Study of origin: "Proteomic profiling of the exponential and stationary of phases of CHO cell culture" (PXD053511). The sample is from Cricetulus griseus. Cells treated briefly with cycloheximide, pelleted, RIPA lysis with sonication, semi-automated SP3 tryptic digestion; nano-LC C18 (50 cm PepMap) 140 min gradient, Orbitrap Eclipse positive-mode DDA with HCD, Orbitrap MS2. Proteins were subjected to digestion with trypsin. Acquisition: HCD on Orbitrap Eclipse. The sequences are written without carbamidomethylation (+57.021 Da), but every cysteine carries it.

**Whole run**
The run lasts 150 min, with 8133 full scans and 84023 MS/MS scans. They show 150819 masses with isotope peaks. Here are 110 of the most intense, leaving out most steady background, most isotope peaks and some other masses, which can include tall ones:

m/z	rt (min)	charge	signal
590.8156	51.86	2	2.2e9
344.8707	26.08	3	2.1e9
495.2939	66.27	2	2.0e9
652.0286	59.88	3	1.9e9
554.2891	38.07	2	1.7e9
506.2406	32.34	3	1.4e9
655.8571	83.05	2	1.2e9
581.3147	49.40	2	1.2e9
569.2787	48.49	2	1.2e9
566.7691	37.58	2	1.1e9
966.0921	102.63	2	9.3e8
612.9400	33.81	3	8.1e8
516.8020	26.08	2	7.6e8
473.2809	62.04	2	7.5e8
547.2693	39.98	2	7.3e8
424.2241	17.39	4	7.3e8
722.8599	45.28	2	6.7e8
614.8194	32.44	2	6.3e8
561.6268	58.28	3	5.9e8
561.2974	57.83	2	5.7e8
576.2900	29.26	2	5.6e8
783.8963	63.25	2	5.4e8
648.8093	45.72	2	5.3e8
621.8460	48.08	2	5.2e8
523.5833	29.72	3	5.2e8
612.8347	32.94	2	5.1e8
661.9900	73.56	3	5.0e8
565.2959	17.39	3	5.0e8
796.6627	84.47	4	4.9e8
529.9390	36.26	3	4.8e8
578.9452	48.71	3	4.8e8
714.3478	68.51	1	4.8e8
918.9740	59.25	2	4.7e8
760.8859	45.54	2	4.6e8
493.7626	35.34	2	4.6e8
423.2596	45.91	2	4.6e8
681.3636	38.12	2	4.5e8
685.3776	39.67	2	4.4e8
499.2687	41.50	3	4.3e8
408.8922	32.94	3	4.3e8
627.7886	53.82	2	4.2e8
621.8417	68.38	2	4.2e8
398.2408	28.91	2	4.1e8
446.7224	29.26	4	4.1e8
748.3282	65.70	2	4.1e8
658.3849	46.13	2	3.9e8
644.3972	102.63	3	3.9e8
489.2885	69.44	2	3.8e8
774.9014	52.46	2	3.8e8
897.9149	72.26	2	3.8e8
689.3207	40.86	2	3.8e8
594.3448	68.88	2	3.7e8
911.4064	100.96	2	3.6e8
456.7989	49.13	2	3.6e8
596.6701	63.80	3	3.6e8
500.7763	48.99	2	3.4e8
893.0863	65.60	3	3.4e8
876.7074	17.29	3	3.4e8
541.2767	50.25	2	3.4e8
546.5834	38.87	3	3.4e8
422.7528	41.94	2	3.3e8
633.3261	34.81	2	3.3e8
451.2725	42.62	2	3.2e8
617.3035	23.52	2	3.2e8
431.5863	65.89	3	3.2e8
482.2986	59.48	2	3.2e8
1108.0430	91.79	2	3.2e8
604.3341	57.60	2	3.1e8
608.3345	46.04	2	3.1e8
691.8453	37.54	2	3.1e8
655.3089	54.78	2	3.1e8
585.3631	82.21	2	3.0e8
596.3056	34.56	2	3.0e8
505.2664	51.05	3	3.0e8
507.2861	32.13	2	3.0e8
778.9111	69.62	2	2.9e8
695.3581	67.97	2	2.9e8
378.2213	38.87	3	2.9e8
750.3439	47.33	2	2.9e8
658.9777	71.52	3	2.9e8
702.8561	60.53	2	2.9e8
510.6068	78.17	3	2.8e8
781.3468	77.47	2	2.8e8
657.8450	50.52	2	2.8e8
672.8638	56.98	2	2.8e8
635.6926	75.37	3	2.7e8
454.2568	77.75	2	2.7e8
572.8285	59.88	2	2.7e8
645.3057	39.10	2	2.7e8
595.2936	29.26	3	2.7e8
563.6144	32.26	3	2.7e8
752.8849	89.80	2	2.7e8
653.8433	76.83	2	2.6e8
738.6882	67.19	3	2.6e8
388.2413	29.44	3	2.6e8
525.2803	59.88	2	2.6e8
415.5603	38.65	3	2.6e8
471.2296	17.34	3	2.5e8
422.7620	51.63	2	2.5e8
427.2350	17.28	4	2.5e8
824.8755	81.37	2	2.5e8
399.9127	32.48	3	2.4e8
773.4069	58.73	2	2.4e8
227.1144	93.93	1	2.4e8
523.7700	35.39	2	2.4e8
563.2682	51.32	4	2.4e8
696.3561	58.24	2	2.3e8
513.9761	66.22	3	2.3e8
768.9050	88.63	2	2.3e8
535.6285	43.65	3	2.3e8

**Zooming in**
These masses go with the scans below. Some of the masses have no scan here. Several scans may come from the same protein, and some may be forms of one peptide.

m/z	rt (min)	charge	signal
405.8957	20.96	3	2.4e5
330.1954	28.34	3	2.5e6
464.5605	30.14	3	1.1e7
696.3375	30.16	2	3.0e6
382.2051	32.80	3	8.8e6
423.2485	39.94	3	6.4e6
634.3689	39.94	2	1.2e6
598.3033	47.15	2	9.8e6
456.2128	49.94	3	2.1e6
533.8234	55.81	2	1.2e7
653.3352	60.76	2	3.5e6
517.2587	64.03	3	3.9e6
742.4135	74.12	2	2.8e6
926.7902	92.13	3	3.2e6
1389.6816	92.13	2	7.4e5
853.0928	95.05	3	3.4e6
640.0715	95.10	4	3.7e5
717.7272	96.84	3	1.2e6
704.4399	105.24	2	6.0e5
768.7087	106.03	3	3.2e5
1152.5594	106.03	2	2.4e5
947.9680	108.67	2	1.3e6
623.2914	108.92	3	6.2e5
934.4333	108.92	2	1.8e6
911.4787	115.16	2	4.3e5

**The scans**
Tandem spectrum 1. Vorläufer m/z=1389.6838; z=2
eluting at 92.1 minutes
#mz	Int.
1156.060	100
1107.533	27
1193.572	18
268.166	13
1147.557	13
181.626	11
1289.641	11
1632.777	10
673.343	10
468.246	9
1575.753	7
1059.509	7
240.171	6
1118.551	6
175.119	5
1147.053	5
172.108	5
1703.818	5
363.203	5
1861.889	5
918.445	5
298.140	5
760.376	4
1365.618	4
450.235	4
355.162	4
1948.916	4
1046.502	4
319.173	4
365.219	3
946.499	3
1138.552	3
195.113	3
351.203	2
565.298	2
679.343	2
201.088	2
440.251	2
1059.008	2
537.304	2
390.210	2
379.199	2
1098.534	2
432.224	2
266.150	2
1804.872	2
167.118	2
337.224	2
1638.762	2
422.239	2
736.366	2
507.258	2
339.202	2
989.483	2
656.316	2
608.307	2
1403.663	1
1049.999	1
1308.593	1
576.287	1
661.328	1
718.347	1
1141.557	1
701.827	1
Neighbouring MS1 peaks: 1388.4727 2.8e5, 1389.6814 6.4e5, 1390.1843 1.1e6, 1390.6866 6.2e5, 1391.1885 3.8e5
Ion assignments:
- y1, 175.119
- y3, 319.173
- y4, 390.210
- y5, 576.287
- y6, 673.343
- y7, 760.376
- y9, 918.445
- y10, 989.483
- y11, 1046.502
- y12, 1193.572
- y13, 1308.593
- y14, 1365.618
- y16, 1575.753
- y17, 1632.777
- y18, 1703.818
- y19, 1804.872
- y20, 1861.889
- y21, 1948.916
- y23++, 1059.008
- y24++, 1107.533
- y25++, 1156.060
- y28++, 1289.641
- b2, 201.088
- b3, 298.140
- b4, 355.162
- b5, 468.246
- b6, 565.298
- y6-NH3, 656.316
- y23-H2O++, 1049.999
- y24-H2O++, 1098.534
- y25-H2O++, 1147.053
- y25-NH3++, 1147.557
- b5-H2O, 450.235
- a5, 440.251
- a6, 537.304
- internal-PP-CO, 167.118
- internal-PP, 195.113
- internal-PPA, 266.150
- internal-PGL, 268.166
- internal-AGPL, 339.202
- internal-PPPA, 363.203
- internal-PGLP, 365.219
- internal-PPPASG, 507.258
Suggested sequence: AEPGLPPPASGTAGPLGDFGASASPWAGSR
How sure: 0.99

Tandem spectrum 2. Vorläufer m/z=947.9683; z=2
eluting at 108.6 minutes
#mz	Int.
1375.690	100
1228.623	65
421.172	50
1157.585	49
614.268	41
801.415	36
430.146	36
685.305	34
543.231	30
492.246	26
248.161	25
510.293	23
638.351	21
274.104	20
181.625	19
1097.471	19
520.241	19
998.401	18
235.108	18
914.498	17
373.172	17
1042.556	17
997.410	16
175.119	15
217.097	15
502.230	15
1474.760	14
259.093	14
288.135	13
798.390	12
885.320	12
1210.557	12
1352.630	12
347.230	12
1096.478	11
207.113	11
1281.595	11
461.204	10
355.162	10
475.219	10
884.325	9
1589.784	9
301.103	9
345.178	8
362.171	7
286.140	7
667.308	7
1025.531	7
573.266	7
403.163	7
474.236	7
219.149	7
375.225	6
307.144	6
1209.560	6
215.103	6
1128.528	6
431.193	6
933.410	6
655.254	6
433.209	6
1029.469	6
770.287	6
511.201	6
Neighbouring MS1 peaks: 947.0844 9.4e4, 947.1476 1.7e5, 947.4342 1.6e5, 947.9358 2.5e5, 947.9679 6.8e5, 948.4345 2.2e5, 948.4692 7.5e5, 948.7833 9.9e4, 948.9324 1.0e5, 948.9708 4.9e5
Ion assignments:
- y2, 248.161
- y3, 347.230
- y4, 510.293
- y5, 638.351
- y6, 801.415
- y7, 914.498
- y8, 1042.556
- y9, 1157.585
- y10, 1228.623
- y11, 1375.690
- y12, 1474.760
- y13, 1589.784
- b2, 235.108
- b4, 421.172
- b5, 520.241
- b6, 667.308
- y8-NH3, 1025.531
- b2-H2O, 217.097
- b3-H2O, 288.135
- b4-H2O, 403.163
- b5-H2O, 502.230
- a2, 207.113
- a5, 492.246
- internal-DV, 215.103
- internal-SAD, 274.104
- internal-ADV, 286.140
- internal-DVF, 362.171
- internal-SADV, 373.172
- internal-ADVF, 433.209
Suggested sequence: FSADVFADQLYQYVTK
How sure: 0.99

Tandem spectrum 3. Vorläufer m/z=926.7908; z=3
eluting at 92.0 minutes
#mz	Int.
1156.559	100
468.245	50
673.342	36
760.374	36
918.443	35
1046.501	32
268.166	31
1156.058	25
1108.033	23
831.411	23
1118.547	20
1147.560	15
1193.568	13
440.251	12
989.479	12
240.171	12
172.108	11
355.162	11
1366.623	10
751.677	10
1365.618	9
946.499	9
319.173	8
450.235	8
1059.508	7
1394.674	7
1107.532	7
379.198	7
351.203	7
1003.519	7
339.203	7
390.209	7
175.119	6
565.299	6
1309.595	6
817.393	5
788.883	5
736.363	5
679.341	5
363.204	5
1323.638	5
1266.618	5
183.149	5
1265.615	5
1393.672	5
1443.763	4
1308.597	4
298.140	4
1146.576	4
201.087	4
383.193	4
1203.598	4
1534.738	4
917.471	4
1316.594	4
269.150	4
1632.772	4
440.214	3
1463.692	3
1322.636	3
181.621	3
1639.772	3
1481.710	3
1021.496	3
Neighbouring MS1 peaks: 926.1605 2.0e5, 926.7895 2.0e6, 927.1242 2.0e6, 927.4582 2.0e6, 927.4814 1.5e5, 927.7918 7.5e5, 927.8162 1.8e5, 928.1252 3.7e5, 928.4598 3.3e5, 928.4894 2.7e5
Same neutral mass as scan 1, at another charge and at about the same time. Recurring here: that scan's y10, y11, y12, y13, y14, y17, y24++ and y25++.
Ion assignments:
- y1, 175.119
- y3, 319.173
- y4, 390.209
- y6, 673.342
- y7, 760.374
- y8, 831.411
- y9, 918.443
- y10, 989.479
- y11, 1046.501
- y12, 1193.568
- y13, 1308.597
- y14, 1365.618
- y17, 1632.772
- y24++, 1107.532
- y25++, 1156.058
- b2, 201.087
- b3, 298.140
- b4, 355.162
- b5, 468.245
- b6, 565.299
- b10, 917.471
- b13, 1146.576
- b14, 1203.598
- b5-H2O, 450.235
- a5, 440.251
- internal-PGL, 268.166
- internal-AGPL, 339.203
- internal-PPPA, 363.204
- internal-PLGD, 383.193
- y13 isotope, 1309.595
- y14 isotope, 1366.623
Suggested sequence: AEPGLPPPASGTAGPLGDFGASASPWAGSR
How sure: 0.99

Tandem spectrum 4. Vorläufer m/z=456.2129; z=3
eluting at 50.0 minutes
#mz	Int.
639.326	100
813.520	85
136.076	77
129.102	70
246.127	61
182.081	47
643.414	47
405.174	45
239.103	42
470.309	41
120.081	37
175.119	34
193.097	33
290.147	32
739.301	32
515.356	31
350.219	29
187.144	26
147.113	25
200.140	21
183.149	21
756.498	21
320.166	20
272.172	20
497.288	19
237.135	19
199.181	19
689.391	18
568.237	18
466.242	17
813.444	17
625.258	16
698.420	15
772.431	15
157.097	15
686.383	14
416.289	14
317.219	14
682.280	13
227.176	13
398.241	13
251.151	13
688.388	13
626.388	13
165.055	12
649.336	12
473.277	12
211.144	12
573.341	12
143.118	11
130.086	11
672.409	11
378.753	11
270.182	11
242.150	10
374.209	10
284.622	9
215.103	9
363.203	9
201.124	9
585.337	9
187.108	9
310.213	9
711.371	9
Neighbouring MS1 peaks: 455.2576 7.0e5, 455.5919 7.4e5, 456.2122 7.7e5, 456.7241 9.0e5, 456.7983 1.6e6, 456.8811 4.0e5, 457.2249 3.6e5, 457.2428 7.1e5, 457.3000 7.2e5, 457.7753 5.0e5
Ion assignments:
- y1, 175.119
- y2, 290.147
- y3, 405.174
- y4, 568.237
- y4++, 284.622
- y5, 625.258
- y6, 682.280
- y7, 739.301
- b2, 237.135
- b3, 350.219
- b4, 497.288
- imm F, 120.081
- imm Y, 136.076
Suggested sequence: VHLFMGGGYDDR
How sure: 0.99
Probably mixed in: VGLQVVAVK (2+, m/z 456.80): y1 147.113, b2 157.097, b3 270.182, y3 317.219, b4 398.241, y4 416.289, y5 515.356, y6 643.414, y7 756.498, y8 813.520

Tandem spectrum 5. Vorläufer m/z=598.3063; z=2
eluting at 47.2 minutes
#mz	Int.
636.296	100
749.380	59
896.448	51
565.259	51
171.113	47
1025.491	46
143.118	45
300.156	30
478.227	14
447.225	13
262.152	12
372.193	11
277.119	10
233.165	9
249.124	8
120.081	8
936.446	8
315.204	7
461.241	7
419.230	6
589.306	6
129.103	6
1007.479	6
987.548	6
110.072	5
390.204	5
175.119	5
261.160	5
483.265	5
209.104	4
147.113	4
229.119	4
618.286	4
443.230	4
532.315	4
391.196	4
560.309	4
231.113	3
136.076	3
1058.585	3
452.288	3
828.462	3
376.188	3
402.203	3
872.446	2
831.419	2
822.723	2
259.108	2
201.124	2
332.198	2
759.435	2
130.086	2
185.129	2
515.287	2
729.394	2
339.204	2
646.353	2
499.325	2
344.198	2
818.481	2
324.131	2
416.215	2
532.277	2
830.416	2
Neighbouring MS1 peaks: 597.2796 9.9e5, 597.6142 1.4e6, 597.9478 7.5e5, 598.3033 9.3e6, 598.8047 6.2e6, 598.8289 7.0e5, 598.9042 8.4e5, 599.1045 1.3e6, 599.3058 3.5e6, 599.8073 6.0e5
Ion assignments:
- y1, 175.119
- y2, 262.152
- y3, 391.196
- y4, 478.227
- y5, 565.259
- y6, 636.296
- y7, 749.380
- y8, 896.448
- y9, 1025.491
- b2, 171.113
- b3, 300.156
- b4, 447.225
- b5, 560.309
- y6-H2O, 618.286
- y9-H2O, 1007.479
- a2, 143.118
- a4, 419.230
- a5, 532.315
- internal-LA, 185.129
- internal-VE-CO, 201.124
- internal-VE, 229.119
- internal-FL-CO, 233.165
- internal-EF-CO, 249.124
- internal-EF-H2O, 259.108
- internal-FL, 261.160
- internal-EF, 277.119
- internal-FLA, 332.198
- internal-EFL-H2O, 372.193
- internal-VEF, 376.188
- internal-EFL, 390.204
- internal-EFLA, 461.241
- imm F, 120.081
Suggested sequence: AVEFLASSESR
How sure: 0.90

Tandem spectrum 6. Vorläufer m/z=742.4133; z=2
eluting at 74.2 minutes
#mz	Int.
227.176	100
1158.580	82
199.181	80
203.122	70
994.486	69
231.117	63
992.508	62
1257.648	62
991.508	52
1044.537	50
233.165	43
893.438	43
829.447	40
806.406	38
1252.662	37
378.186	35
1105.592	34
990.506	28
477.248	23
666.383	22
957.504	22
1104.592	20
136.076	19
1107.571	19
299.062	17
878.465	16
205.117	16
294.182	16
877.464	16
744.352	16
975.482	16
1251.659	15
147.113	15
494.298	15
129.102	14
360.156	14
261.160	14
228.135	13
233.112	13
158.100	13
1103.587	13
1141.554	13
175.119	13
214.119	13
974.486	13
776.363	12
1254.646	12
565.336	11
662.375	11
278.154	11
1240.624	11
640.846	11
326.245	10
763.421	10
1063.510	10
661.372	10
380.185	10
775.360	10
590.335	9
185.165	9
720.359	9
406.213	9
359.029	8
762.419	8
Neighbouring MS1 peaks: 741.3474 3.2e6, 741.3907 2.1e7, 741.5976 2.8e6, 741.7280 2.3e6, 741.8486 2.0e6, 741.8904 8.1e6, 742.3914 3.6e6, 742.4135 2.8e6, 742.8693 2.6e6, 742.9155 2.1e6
Ion assignments:
- y1, 147.113
- y2, 294.182
- y4, 494.298
- y5, 565.336
- y6, 666.383
- y7, 829.447
- y8, 957.504
- y9, 1044.537
- y10, 1158.580
- y11, 1257.648
- b2, 227.176
- b3, 326.245
- y1-H2O, 129.102
- y10-NH3, 1141.554
- y11-NH3, 1240.624
- a2, 199.181
- imm Y, 136.076
Suggested sequence: ILVNSQYTASIFK
How sure: 0.99
Probably mixed in: MVFINNTALAQMK (2+, m/z 740.89): b2 231.117, y2 278.154, b3 378.186, y3 406.213, y4 477.248, y5 590.335, y6 661.372, y7 762.419, y9 990.506, y10 1103.587

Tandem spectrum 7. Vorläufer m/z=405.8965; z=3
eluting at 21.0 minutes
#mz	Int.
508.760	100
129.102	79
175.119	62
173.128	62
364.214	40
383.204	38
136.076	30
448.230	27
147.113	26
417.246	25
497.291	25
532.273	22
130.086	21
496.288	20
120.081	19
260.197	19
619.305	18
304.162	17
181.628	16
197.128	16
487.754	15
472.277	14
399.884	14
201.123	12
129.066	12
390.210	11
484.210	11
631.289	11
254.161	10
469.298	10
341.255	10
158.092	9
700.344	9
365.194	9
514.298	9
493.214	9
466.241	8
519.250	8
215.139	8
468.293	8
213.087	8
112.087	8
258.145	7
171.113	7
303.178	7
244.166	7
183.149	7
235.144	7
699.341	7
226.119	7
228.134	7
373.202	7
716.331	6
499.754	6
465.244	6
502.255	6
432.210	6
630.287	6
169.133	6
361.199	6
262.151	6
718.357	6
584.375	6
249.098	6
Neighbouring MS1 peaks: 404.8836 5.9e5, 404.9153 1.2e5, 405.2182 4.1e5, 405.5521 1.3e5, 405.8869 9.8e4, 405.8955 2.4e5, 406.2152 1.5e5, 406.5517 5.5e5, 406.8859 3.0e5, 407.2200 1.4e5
Ion assignments:
- y1, 175.119
- y2, 304.162
- y3, 417.246
- y4, 532.273
- y5, 619.305
- y8++, 487.754
- b3, 341.255
- y1-NH3, 158.092
- imm R-NH3, 112.087
Suggested sequence: KIVQQSDLER
How sure: 0.99
Probably mixed in: RPEIPTEQSR (3+, m/z 404.88): b2 254.161, y2 262.151, b3 383.204, y3 390.210, b4 496.288, y4 519.250

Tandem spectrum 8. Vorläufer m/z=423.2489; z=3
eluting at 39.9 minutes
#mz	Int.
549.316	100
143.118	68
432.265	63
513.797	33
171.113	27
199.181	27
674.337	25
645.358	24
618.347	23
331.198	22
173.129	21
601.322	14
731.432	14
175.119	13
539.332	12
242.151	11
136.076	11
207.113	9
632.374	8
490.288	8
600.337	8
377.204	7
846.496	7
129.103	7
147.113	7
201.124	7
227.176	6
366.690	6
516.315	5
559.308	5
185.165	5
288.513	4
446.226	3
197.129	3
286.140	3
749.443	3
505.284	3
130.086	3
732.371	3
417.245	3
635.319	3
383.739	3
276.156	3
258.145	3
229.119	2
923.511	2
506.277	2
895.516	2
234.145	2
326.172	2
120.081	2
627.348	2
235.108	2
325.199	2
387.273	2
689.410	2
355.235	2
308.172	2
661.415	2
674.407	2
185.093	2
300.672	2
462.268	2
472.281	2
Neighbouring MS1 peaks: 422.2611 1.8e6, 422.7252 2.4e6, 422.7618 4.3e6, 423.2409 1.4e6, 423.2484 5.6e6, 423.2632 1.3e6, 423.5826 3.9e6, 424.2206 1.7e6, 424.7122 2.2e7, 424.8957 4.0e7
Ion assignments:
- y1, 175.119
- y5, 539.332
- y7++, 383.739
- y8++, 432.265
- y9++, 513.797
- y10++, 549.316
- b2, 171.113
- b3, 242.151
- y7-NH3, 749.443
- y8-NH3, 846.496
- y9-NH3++, 505.284
- a2, 143.118
- precursor-H2O+++, 417.245
- internal-AY-CO, 207.113
- internal-AY, 235.108
- internal-PAR, 325.199
- imm Y, 136.076
Suggested sequence: GLAYPARPGPLR
How sure: 0.99
Probably mixed in: GLDLDPSK (2+, m/z 422.73): y1 147.113, y2 234.145, b3 286.140, y3 331.198, y4 446.226, y5 559.308, y6 674.337

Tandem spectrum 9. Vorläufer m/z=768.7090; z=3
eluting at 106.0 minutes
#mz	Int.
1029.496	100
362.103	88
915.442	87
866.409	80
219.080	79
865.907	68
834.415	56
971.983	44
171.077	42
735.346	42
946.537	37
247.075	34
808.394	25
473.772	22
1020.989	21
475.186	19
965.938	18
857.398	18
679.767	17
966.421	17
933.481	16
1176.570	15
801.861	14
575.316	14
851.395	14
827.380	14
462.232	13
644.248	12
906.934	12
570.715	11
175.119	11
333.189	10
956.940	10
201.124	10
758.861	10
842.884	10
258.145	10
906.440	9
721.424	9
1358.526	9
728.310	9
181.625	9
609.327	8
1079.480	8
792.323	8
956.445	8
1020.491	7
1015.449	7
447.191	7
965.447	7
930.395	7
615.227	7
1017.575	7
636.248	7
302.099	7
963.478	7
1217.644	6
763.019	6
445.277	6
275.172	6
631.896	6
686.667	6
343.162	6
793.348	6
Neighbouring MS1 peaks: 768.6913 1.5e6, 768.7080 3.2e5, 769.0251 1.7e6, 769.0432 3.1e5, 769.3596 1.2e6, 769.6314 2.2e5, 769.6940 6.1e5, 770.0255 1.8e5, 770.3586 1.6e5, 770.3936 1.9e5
Ion assignments:
- y1, 175.119
- y3, 333.189
- y4, 462.232
- y5, 575.316
- y6, 735.346
- y7, 834.415
- y8, 933.481
- y10, 1176.570
- b3, 302.099
- b6, 615.227
- b7, 728.310
- b8, 827.380
Suggested sequence: GEDPSELVTTVDQVVCLESAR
How sure: 0.99

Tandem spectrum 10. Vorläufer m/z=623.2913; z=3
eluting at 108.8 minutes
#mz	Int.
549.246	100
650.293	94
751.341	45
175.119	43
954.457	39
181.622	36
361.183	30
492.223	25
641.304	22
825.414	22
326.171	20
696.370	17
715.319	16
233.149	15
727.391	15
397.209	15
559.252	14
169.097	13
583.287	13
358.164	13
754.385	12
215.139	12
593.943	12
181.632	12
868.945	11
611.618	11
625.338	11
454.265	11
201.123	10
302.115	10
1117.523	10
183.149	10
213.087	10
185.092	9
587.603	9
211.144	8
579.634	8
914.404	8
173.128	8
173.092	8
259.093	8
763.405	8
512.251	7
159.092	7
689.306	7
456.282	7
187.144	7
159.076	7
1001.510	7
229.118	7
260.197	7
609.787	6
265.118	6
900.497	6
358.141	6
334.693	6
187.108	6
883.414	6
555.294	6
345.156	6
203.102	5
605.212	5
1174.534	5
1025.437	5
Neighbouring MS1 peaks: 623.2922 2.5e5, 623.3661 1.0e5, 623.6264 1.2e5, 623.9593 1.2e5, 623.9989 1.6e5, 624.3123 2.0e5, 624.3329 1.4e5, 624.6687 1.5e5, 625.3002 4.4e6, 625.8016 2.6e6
Ion assignments:
- y1, 175.119
- y3, 361.183
- y4, 492.223
- y5, 549.246
- y6, 650.293
- y7, 751.341
- y8, 914.404
- b2, 169.097
- b4, 397.209
- b5, 583.287
- b6, 696.370
- b7, 825.414
- b8, 954.457
- b9, 1117.523
- y9-H2O, 1025.437
- a5, 555.294
- internal-TG, 159.076
- internal-PL-CO, 183.149
- internal-TT-H2O, 185.092
- internal-LD-CO, 201.123
- internal-TT, 203.102
- internal-PL, 211.144
- internal-LD, 229.118
- internal-EE, 259.093
- internal-YT, 265.118
- internal-DW, 302.115
- internal-PLD, 326.171
- internal-PLDW, 512.251
- internal-PLDWI, 625.338
- imm W, 159.092
Suggested sequence: APLDWIEEYTTGMADR
How sure: 0.99

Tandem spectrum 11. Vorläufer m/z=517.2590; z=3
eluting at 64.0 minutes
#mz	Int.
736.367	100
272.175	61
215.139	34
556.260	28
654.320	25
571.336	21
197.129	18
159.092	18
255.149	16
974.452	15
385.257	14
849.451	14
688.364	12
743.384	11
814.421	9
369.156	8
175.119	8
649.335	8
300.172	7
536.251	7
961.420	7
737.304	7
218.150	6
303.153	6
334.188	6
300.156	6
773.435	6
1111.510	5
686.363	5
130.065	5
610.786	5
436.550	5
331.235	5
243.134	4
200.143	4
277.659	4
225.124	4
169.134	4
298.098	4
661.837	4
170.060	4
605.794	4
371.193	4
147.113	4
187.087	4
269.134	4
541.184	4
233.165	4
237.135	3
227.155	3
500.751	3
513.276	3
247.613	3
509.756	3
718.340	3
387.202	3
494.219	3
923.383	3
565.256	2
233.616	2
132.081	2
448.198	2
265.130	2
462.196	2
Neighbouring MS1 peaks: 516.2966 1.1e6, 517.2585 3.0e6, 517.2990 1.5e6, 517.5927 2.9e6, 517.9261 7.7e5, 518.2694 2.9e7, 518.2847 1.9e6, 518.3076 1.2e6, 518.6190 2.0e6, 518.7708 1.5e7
Ion assignments:
- y1, 175.119
- y2, 272.175
- y3, 385.257
- y4, 571.336
- y5, 686.363
- y6, 743.384
- y7, 814.421
- y8, 974.452
- y9, 1111.510
- y9++, 556.260
- y10++, 605.794
- y11++, 654.320
- y11+++, 436.550
- b2, 243.134
- y2-NH3, 255.149
- y4-NH3++, 277.659
- b2-H2O, 225.124
- b6-H2O, 718.340
- b9-H2O, 961.420
- a2, 215.139
- internal-PV-CO, 169.134
- internal-PV, 197.129
- internal-VH, 237.135
- internal-HC, 298.098
- internal-WL, 300.172
- internal-PVH, 334.188
- internal-PVHC, 494.219
- internal-PVHCA, 565.256
- imm W, 159.092
Suggested sequence: ELPVHCAGDWLPR
How sure: 0.99

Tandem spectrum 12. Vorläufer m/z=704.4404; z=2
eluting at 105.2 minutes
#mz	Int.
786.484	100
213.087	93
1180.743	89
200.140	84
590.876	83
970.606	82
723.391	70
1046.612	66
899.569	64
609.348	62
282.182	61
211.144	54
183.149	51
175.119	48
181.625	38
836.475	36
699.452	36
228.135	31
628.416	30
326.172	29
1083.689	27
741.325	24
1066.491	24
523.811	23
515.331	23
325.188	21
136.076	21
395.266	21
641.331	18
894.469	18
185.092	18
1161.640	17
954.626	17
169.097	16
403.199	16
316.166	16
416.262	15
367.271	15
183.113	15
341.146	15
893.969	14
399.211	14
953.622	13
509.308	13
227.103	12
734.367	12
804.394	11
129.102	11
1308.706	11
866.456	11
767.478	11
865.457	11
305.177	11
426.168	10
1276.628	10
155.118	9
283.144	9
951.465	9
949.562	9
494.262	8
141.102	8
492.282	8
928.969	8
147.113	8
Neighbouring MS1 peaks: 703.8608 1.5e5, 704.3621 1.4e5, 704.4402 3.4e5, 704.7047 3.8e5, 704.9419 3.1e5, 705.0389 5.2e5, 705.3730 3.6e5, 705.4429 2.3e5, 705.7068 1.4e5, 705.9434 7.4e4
Ion assignments:
- y1, 175.119
- y3, 416.262
- y4, 515.331
- y5, 628.416
- y6, 699.452
- y7, 786.484
- y8, 899.569
- y9, 970.606
- y10, 1083.689
- y11, 1180.743
- y11++, 590.876
- b2, 228.135
- b3, 325.188
- b5, 509.308
- b5-NH3, 492.282
- a2, 200.140
- internal-LP-CO, 183.149
- internal-LP, 211.144
- internal-PLA, 282.182
- internal-LPLA, 395.266
Suggested sequence: NLPLALSALVQLR
How sure: 0.99

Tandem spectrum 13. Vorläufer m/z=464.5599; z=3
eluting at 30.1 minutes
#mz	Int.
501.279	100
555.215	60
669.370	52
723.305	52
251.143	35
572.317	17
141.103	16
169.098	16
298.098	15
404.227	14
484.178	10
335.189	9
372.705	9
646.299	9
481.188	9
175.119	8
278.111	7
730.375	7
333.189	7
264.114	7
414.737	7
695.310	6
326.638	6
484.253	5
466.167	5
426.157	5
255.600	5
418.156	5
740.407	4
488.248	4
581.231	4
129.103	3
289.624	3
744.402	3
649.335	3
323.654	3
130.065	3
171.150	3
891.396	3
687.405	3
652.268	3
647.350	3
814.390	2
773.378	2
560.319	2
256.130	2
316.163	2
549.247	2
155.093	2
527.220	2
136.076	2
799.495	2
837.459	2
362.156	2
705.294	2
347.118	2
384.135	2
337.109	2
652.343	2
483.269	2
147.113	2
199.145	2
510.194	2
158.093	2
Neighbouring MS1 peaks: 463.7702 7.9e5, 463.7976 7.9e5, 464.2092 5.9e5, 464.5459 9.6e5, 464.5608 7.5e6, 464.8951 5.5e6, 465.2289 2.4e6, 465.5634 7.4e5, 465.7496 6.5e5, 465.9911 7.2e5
Ion assignments:
- y1, 175.119
- y3, 333.189
- y4, 404.227
- y5, 501.279
- y5++, 251.143
- y6, 572.317
- y7, 669.370
- y7++, 335.189
- y8, 740.407
- y9, 837.459
- b2, 298.098
- b3, 484.178
- b4, 555.215
- b4++, 278.111
- b5, 652.268
- b5++, 326.638
- b6, 723.305
- b6++, 362.156
- b8, 891.396
- y1-NH3, 158.093
- y3-NH3, 316.163
- y5-H2O, 483.269
- y5-NH3, 484.253
- y7-NH3, 652.343
- b3-H2O, 466.167
- b6-H2O, 705.294
- a4, 527.220
- a6, 695.310
- internal-AP-CO, 141.103
- internal-AP, 169.098
- internal-PAS, 256.130
- internal-CW, 347.118
- internal-CWA, 418.156
Suggested sequence: HCWAPAPAPASAR
How sure: 0.99

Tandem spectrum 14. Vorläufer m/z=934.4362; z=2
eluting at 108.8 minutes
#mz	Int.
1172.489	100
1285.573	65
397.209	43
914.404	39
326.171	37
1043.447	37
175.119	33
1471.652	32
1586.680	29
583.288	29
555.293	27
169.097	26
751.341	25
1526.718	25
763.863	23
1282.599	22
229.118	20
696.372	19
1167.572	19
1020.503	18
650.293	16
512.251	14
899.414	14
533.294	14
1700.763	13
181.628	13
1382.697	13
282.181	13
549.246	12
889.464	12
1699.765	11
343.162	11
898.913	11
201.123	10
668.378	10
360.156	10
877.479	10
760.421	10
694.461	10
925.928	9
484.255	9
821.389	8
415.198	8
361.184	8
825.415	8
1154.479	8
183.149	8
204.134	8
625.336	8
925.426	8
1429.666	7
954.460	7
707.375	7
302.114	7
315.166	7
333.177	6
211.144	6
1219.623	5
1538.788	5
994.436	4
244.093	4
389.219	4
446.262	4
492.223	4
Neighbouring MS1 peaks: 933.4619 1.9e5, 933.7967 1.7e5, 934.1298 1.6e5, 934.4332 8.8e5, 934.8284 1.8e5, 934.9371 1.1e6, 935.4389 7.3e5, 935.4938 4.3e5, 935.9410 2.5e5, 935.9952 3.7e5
The same neutral mass as scan 10, in a different charge state and at about the same time. Shared peaks include scan 10's b8, y1, y3, y4, y5, y6, y7 and y8.
Ion assignments:
- y1, 175.119
- y3, 361.184
- y4, 492.223
- y5, 549.246
- y6, 650.293
- y7, 751.341
- y8, 914.404
- y9, 1043.447
- y10, 1172.489
- y11, 1285.573
- y12, 1471.652
- y13, 1586.680
- y14, 1699.765
- y15++, 898.913
- b2, 169.097
- b3, 282.181
- b4, 397.209
- b5, 583.288
- b6, 696.372
- b7, 825.415
- b8, 954.460
- y10-H2O, 1154.479
- a5, 555.293
- a6, 668.378
- precursor-H2O++, 925.426
- internal-PL-CO, 183.149
- internal-LD-CO, 201.123
- internal-PL, 211.144
- internal-LD, 229.118
- internal-DW, 302.114
- internal-PLD, 326.171
- internal-LDW, 415.198
- internal-PLDW, 512.251
- internal-PLDWI, 625.336
- y15++ isotope, 899.414
- precursor-H2O++ isotope, 925.928
- y14 isotope, 1700.763
Suggested sequence: APLDWIEEYTTGMADR
How sure: 0.99

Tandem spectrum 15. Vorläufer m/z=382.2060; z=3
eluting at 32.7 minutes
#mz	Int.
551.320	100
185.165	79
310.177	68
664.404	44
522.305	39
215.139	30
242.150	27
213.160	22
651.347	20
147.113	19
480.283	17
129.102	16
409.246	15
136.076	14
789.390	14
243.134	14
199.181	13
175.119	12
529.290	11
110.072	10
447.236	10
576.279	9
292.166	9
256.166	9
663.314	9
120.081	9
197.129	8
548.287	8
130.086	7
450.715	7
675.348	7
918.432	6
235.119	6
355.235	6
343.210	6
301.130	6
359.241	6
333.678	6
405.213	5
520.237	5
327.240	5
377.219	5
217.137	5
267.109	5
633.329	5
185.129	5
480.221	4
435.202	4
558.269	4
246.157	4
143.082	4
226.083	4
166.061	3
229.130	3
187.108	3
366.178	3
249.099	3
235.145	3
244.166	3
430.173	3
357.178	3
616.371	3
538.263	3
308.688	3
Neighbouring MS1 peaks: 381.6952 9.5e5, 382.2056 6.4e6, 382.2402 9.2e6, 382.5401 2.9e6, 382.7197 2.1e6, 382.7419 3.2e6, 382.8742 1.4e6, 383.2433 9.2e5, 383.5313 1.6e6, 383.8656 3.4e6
Ion assignments:
- y1, 147.113
- y2, 310.177
- y3, 447.236
- y4, 576.279
- y5, 675.348
- y6, 789.390
- y7, 918.432
- y1-H2O, 129.102
- y1-NH3, 130.086
- y2-H2O, 292.166
- y4-H2O, 558.269
- y7-H2O++, 450.715
- b5-H2O, 551.320
- a2, 199.181
- internal-LEN, 357.178
- internal-VEH, 366.178
- internal-EHY, 430.173
- internal-NVEH, 480.221
- imm H, 110.072
- imm Y, 136.076
Suggested sequence: ILENVEHYK
How sure: 0.99
Probably mixed in: VLAAVYK (2+, m/z 382.24): b2 213.160, b4 355.235, y3 409.246, y4 480.283, y6 664.404

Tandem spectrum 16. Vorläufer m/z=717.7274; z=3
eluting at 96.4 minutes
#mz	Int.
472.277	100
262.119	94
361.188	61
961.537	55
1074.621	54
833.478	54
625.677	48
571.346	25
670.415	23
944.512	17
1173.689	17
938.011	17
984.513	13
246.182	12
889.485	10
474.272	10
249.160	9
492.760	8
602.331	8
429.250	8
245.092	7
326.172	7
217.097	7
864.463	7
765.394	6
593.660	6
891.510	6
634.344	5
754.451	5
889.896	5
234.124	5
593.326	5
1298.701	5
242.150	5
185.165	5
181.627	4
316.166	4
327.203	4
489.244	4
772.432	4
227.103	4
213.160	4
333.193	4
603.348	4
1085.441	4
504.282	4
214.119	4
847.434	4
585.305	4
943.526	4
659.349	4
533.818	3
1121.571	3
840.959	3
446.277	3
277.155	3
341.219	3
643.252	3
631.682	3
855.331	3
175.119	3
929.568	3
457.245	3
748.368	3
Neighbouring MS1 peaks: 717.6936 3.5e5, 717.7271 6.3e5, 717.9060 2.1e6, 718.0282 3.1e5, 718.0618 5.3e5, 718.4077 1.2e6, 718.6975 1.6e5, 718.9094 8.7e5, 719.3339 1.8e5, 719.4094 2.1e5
Ion assignments:
- y1, 175.119
- y5, 489.244
- y6, 602.331
- y7, 659.349
- y8, 772.432
- y10, 984.513
- y10++, 492.760
- y11, 1121.571
- y16++, 840.959
- y17++, 889.485
- y17+++, 593.326
- y18++, 938.011
- y18+++, 625.677
- b2, 277.155
- y6-NH3, 585.305
- a2, 249.160
- y17+++ isotope, 593.660
Suggested sequence: LYPPSVLFLHPDLGLGGAER
How sure: 0.90
Probably mixed in: FNVLQYVVPEVK (2+, m/z 717.91): y2 246.182, b2 262.119, b3 361.188, y4 472.277, b4 474.272, y5 571.346, y6 670.415, b6 765.394, y7 833.478, b7 864.463, y8 961.537, y9 1074.621, y10 1173.689

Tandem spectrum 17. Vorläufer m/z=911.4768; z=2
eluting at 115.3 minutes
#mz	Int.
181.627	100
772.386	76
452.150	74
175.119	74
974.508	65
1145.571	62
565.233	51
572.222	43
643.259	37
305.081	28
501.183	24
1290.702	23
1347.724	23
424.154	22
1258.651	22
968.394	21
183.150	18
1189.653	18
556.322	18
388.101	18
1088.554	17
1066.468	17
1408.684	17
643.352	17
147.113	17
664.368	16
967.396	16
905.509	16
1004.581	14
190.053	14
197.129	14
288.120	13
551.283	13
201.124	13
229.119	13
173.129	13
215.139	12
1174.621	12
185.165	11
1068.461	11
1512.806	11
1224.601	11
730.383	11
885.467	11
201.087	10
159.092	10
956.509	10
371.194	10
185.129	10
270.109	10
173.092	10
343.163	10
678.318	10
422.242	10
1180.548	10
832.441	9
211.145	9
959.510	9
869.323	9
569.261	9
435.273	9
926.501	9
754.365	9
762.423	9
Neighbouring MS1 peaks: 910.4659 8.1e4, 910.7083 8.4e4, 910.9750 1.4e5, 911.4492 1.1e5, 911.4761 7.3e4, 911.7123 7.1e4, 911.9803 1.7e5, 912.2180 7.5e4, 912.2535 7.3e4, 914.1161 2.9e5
Ion assignments:
- y1, 147.113
- y3, 422.242
- y4, 551.283
- y5, 664.368
- y7, 905.509
- y8, 1004.581
- y10, 1189.653
- y11, 1290.702
- b2, 201.087
- b3, 288.120
- b3-H2O, 270.109
- a2, 173.092
Suggested sequence: AESMLTNAVQILEQFK
How sure: 0.90

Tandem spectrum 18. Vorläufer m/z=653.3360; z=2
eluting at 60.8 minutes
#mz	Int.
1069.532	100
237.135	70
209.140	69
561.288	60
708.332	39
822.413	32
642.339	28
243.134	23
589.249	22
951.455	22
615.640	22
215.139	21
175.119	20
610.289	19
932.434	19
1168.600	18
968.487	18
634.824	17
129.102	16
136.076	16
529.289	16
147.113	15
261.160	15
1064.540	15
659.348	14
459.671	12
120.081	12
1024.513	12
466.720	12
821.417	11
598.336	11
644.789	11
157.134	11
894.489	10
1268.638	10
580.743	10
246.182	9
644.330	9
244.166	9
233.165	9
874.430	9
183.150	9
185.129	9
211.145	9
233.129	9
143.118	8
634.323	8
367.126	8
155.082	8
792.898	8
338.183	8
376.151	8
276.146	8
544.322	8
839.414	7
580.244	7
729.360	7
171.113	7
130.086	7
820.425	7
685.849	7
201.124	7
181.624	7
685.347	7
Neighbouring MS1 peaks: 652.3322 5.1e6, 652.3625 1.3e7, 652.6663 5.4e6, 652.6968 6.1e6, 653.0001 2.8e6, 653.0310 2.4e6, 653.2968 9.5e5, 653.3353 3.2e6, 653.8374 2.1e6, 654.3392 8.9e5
Ion assignments:
- y1, 175.119
- y6, 708.332
- y7, 821.417
- y8, 968.487
- y9, 1069.532
- y10, 1168.600
- b2, 237.135
- b3, 338.183
- b5, 598.336
- y8-NH3, 951.455
- a2, 209.140
- precursor-H2O++, 644.330
- imm F, 120.081
Suggested sequence: HVTFLPSFSDR
How sure: 0.99

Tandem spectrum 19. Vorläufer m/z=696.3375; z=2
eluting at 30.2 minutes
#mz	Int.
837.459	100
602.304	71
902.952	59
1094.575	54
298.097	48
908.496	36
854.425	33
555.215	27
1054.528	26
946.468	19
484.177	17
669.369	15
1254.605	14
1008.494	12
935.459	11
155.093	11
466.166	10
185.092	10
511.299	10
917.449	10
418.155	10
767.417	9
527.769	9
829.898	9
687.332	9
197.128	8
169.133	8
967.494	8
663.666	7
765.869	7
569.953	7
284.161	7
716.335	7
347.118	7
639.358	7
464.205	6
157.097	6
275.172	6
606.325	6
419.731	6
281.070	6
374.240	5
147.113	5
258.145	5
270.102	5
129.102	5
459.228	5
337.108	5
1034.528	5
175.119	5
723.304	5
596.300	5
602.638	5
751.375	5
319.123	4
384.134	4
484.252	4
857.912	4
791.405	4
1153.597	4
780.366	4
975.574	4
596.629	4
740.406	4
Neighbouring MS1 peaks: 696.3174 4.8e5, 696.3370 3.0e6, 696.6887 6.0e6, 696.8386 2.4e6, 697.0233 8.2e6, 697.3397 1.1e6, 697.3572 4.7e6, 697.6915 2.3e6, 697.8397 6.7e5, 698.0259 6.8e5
Same neutral mass as scan 13, at another charge and at about the same time. The peaks in common include scan 13's b2, b3, b4, b6, y1, y7, y8 and y9.
Ion assignments:
- y1, 175.119
- y7, 669.369
- y8, 740.406
- y9, 837.459
- y10, 908.496
- y11, 1094.575
- y12, 1254.605
- b2, 298.097
- b3, 484.177
- b4, 555.215
- b6, 723.304
- y5-NH3, 484.252
- b3-H2O, 466.166
- a2, 270.102
- precursor-H2O++, 687.332
- internal-CW-CO, 319.123
- internal-CW, 347.118
- internal-CWA, 418.155
Suggested sequence: HCWAPAPAPASAR
How sure: 0.99
Probably mixed in: VPSPPQGQGSVSEAQQHVQK (3+, m/z 696.69): y1 147.113, b2 197.128, y2 275.172, b3 284.161, y3 374.240, y4 511.299, b6 606.325, y5 639.358, y6 767.417, b8 791.405, b10 935.459, y8 967.494, b11 1034.528, y9 1054.528, y10 1153.597

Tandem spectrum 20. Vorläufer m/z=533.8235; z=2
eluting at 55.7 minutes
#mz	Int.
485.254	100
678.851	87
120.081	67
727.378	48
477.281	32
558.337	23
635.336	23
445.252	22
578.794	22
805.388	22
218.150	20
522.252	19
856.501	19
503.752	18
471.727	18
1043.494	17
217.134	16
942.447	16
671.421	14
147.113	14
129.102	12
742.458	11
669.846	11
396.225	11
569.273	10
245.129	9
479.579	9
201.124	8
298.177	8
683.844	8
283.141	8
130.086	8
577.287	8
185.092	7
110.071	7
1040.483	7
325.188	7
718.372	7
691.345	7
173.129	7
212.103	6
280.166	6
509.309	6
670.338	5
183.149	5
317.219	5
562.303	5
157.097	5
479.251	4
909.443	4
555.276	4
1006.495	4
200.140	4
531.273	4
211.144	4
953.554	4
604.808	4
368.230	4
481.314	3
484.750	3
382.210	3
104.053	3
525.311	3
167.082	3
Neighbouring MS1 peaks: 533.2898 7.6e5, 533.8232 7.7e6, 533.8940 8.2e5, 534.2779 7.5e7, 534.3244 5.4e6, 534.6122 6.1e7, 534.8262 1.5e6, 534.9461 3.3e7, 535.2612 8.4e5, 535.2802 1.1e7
Ion assignments:
- y5, 445.252
- y6, 558.337
- y7, 671.421
- y8, 742.458
- y9, 856.501
- y10, 953.554
- y10++, 477.281
- b2, 211.144
- b3, 325.188
- b4, 396.225
- b5, 509.309
- a2, 183.149
- a4, 368.230
- a5, 481.314
- precursor-NH3++, 525.311
Suggested sequence: LPNALLGAAAR
How sure: 0.99

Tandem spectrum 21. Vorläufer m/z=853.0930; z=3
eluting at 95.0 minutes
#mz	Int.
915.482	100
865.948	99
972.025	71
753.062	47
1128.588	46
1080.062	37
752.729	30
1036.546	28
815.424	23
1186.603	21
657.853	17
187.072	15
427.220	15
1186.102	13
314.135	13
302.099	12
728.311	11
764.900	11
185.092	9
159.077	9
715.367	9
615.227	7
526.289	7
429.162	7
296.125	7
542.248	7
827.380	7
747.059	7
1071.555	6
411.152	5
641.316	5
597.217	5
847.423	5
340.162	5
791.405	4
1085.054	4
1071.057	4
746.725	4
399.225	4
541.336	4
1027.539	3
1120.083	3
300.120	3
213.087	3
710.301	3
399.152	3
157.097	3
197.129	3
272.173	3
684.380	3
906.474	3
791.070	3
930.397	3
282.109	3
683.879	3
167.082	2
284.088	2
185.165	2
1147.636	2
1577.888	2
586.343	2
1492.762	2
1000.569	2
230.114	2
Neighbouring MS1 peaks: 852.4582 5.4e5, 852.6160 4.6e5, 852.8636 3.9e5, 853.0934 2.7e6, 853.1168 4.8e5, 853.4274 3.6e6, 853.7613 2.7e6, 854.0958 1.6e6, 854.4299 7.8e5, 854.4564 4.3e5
Against scan 9, this peptide measures about 253.15 Da heavier. Recurring here: that scan's b3, b6, b7 and b8. Moved by the same mass: that scan's y3 to 586.343 (y5 here).
Ion assignments:
- y2, 272.173
- y5, 586.343
- y11++, 657.853
- y12++, 715.367
- y13++, 764.900
- y14++, 815.424
- y15++, 865.948
- y16++, 915.482
- y17++, 972.025
- y18++, 1036.546
- y19++, 1080.062
- y20++, 1128.588
- y20+++, 752.729
- y21++, 1186.102
- y21+++, 791.070
- b2, 187.072
- b3, 302.099
- b4, 399.152
- b6, 615.227
- b7, 728.311
- b8, 827.380
- y16-H2O++, 906.474
- y18-H2O++, 1027.539
- y19-H2O++, 1071.057
- y19-NH3++, 1071.555
- y20-NH3++, 1120.083
- b3-H2O, 284.088
- b6-H2O, 597.217
- b7-H2O, 710.301
- a2, 159.077
- precursor-NH3+++, 847.423
- internal-PS-CO, 157.097
- internal-PS-H2O, 167.082
- internal-PS, 185.092
- internal-DP, 213.087
- internal-DPS-H2O, 282.109
- internal-PSE-H2O, 296.125
- internal-DPS, 300.120
- internal-PSE, 314.135
- internal-PSEL, 427.220
- internal-EDPS, 429.162
- internal-PSELV, 526.289
- y20+++ isotope, 753.062
- y21+++ isotope, 791.405
- y21++ isotope, 1186.603
Suggested sequence: GEDPSELVTTVDQVVCLESARPR
How sure: 0.99

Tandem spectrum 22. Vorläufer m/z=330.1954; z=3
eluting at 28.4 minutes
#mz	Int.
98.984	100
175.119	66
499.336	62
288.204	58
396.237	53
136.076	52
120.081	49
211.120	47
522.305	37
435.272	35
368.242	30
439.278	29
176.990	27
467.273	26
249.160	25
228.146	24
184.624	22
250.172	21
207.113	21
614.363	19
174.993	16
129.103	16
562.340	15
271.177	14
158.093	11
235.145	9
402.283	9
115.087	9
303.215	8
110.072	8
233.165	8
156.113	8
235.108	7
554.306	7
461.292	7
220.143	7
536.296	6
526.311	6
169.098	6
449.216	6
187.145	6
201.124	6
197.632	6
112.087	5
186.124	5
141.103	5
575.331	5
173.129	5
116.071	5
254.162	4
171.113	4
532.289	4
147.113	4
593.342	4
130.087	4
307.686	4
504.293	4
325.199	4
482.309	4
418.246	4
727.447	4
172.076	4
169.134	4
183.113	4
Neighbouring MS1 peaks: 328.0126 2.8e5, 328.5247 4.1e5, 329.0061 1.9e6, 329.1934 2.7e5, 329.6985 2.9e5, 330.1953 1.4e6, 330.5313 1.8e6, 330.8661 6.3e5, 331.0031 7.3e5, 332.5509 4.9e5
Ion assignments:
- y1, 175.119
- y2, 288.204
- y3, 435.272
- y4, 522.305
- y5, 593.342
- b2, 228.146
- b3, 325.199
- b4, 396.237
- b5, 467.273
- b6, 554.306
- y1-NH3, 158.093
- y2-NH3, 271.177
- y3-NH3, 418.246
- y4-H2O, 504.293
- y5-H2O, 575.331
- b2-NH3, 211.120
- b6-H2O, 536.296
- a4, 368.242
- a5, 439.278
- a6, 526.311
- internal-PA-CO, 141.103
- internal-PA, 169.098
- internal-SF-CO, 207.113
- internal-SF, 235.108
- internal-RP, 254.162
- imm R-NH3, 112.087
- imm F, 120.081
Suggested sequence: ARPAASFLR
How sure: 0.99
Probably mixed in: VYIDPVKR (3+, m/z 330.53): y2 303.215, y3 402.283, y4 499.336, y5 614.363, y6 727.447

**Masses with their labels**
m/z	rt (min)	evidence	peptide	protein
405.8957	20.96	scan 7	KIVQQSDLER	Alg2
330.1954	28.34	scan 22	ARPAASFLR	LEM domain-containing protein 2 (A0A8C2LR99)
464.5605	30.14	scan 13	HCWAPAPAPASAR	LEM domain-containing protein 2 (A0A8C2LR99)
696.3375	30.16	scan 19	HCWAPAPAPASAR	LEM domain-containing protein 2 (A0A8C2LR99)
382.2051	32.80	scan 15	ILENVEHYK	Alg2
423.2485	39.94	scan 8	GLAYPARPGPLR	LEM domain-containing protein 2 (A0A8C2LR99)
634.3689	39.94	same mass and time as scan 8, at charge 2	GLAYPARPGPLR	LEM domain-containing protein 2 (A0A8C2LR99)
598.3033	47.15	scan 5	AVEFLASSESR	LEM domain-containing protein 2 (A0A8C2LR99)
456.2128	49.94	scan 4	VHLFMGGGYDDR	Alg2
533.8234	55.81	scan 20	LPNALLGAAAR	LEM domain-containing protein 2 (A0A8C2LR99)
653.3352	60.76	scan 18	HVTFLPSFSDR	Alg2
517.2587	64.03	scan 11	ELPVHCAGDWLPR	Alg2
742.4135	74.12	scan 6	ILVNSQYTASIFK	Alg2
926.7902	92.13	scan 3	AEPGLPPPASGTAGPLGDFGASASPWAGSR	LEM domain-containing protein 2 (A0A8C2LR99)
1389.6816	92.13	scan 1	AEPGLPPPASGTAGPLGDFGASASPWAGSR	LEM domain-containing protein 2 (A0A8C2LR99)
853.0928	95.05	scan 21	GEDPSELVTTVDQVVCLESARPR	LEM domain-containing protein 2 (A0A8C2LR99)
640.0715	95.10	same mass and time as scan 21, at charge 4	GEDPSELVTTVDQVVCLESARPR	LEM domain-containing protein 2 (A0A8C2LR99)
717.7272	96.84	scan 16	LYPPSVLFLHPDLGLGGAER	Alg2
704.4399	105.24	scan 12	NLPLALSALVQLR	Alg2
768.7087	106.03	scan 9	GEDPSELVTTVDQVVCLESAR	LEM domain-containing protein 2 (A0A8C2LR99)
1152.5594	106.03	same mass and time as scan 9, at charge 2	GEDPSELVTTVDQVVCLESAR	LEM domain-containing protein 2 (A0A8C2LR99)
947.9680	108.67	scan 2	FSADVFADQLYQYVTK	Alg2
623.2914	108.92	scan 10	APLDWIEEYTTGMADR	Alg2
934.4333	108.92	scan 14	APLDWIEEYTTGMADR	Alg2
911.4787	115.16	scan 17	AESMLTNAVQILEQFK	Pign

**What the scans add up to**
- Scans 1, 3, 5, 8, 9, 13, 19, 20, 21 and 22: 8 peptides of LEM domain-containing protein 2 (A0A8C2LR99). These scans cover residues 70-120, 148-171, 329-351 and 453-463 of its 492 residues.
- Scans 2, 4, 6, 7, 10, 11, 12, 14, 15, 16 and 18: 10 peptides of Alpha-1,3/1,6-mannosyltransferase ALG2 (Alg2, A0A3L7I4P5). These scans cover residues 12-31, 65-77, 157-185, 239-251, 262-282, 286-306 and 398-413 of its 415 residues.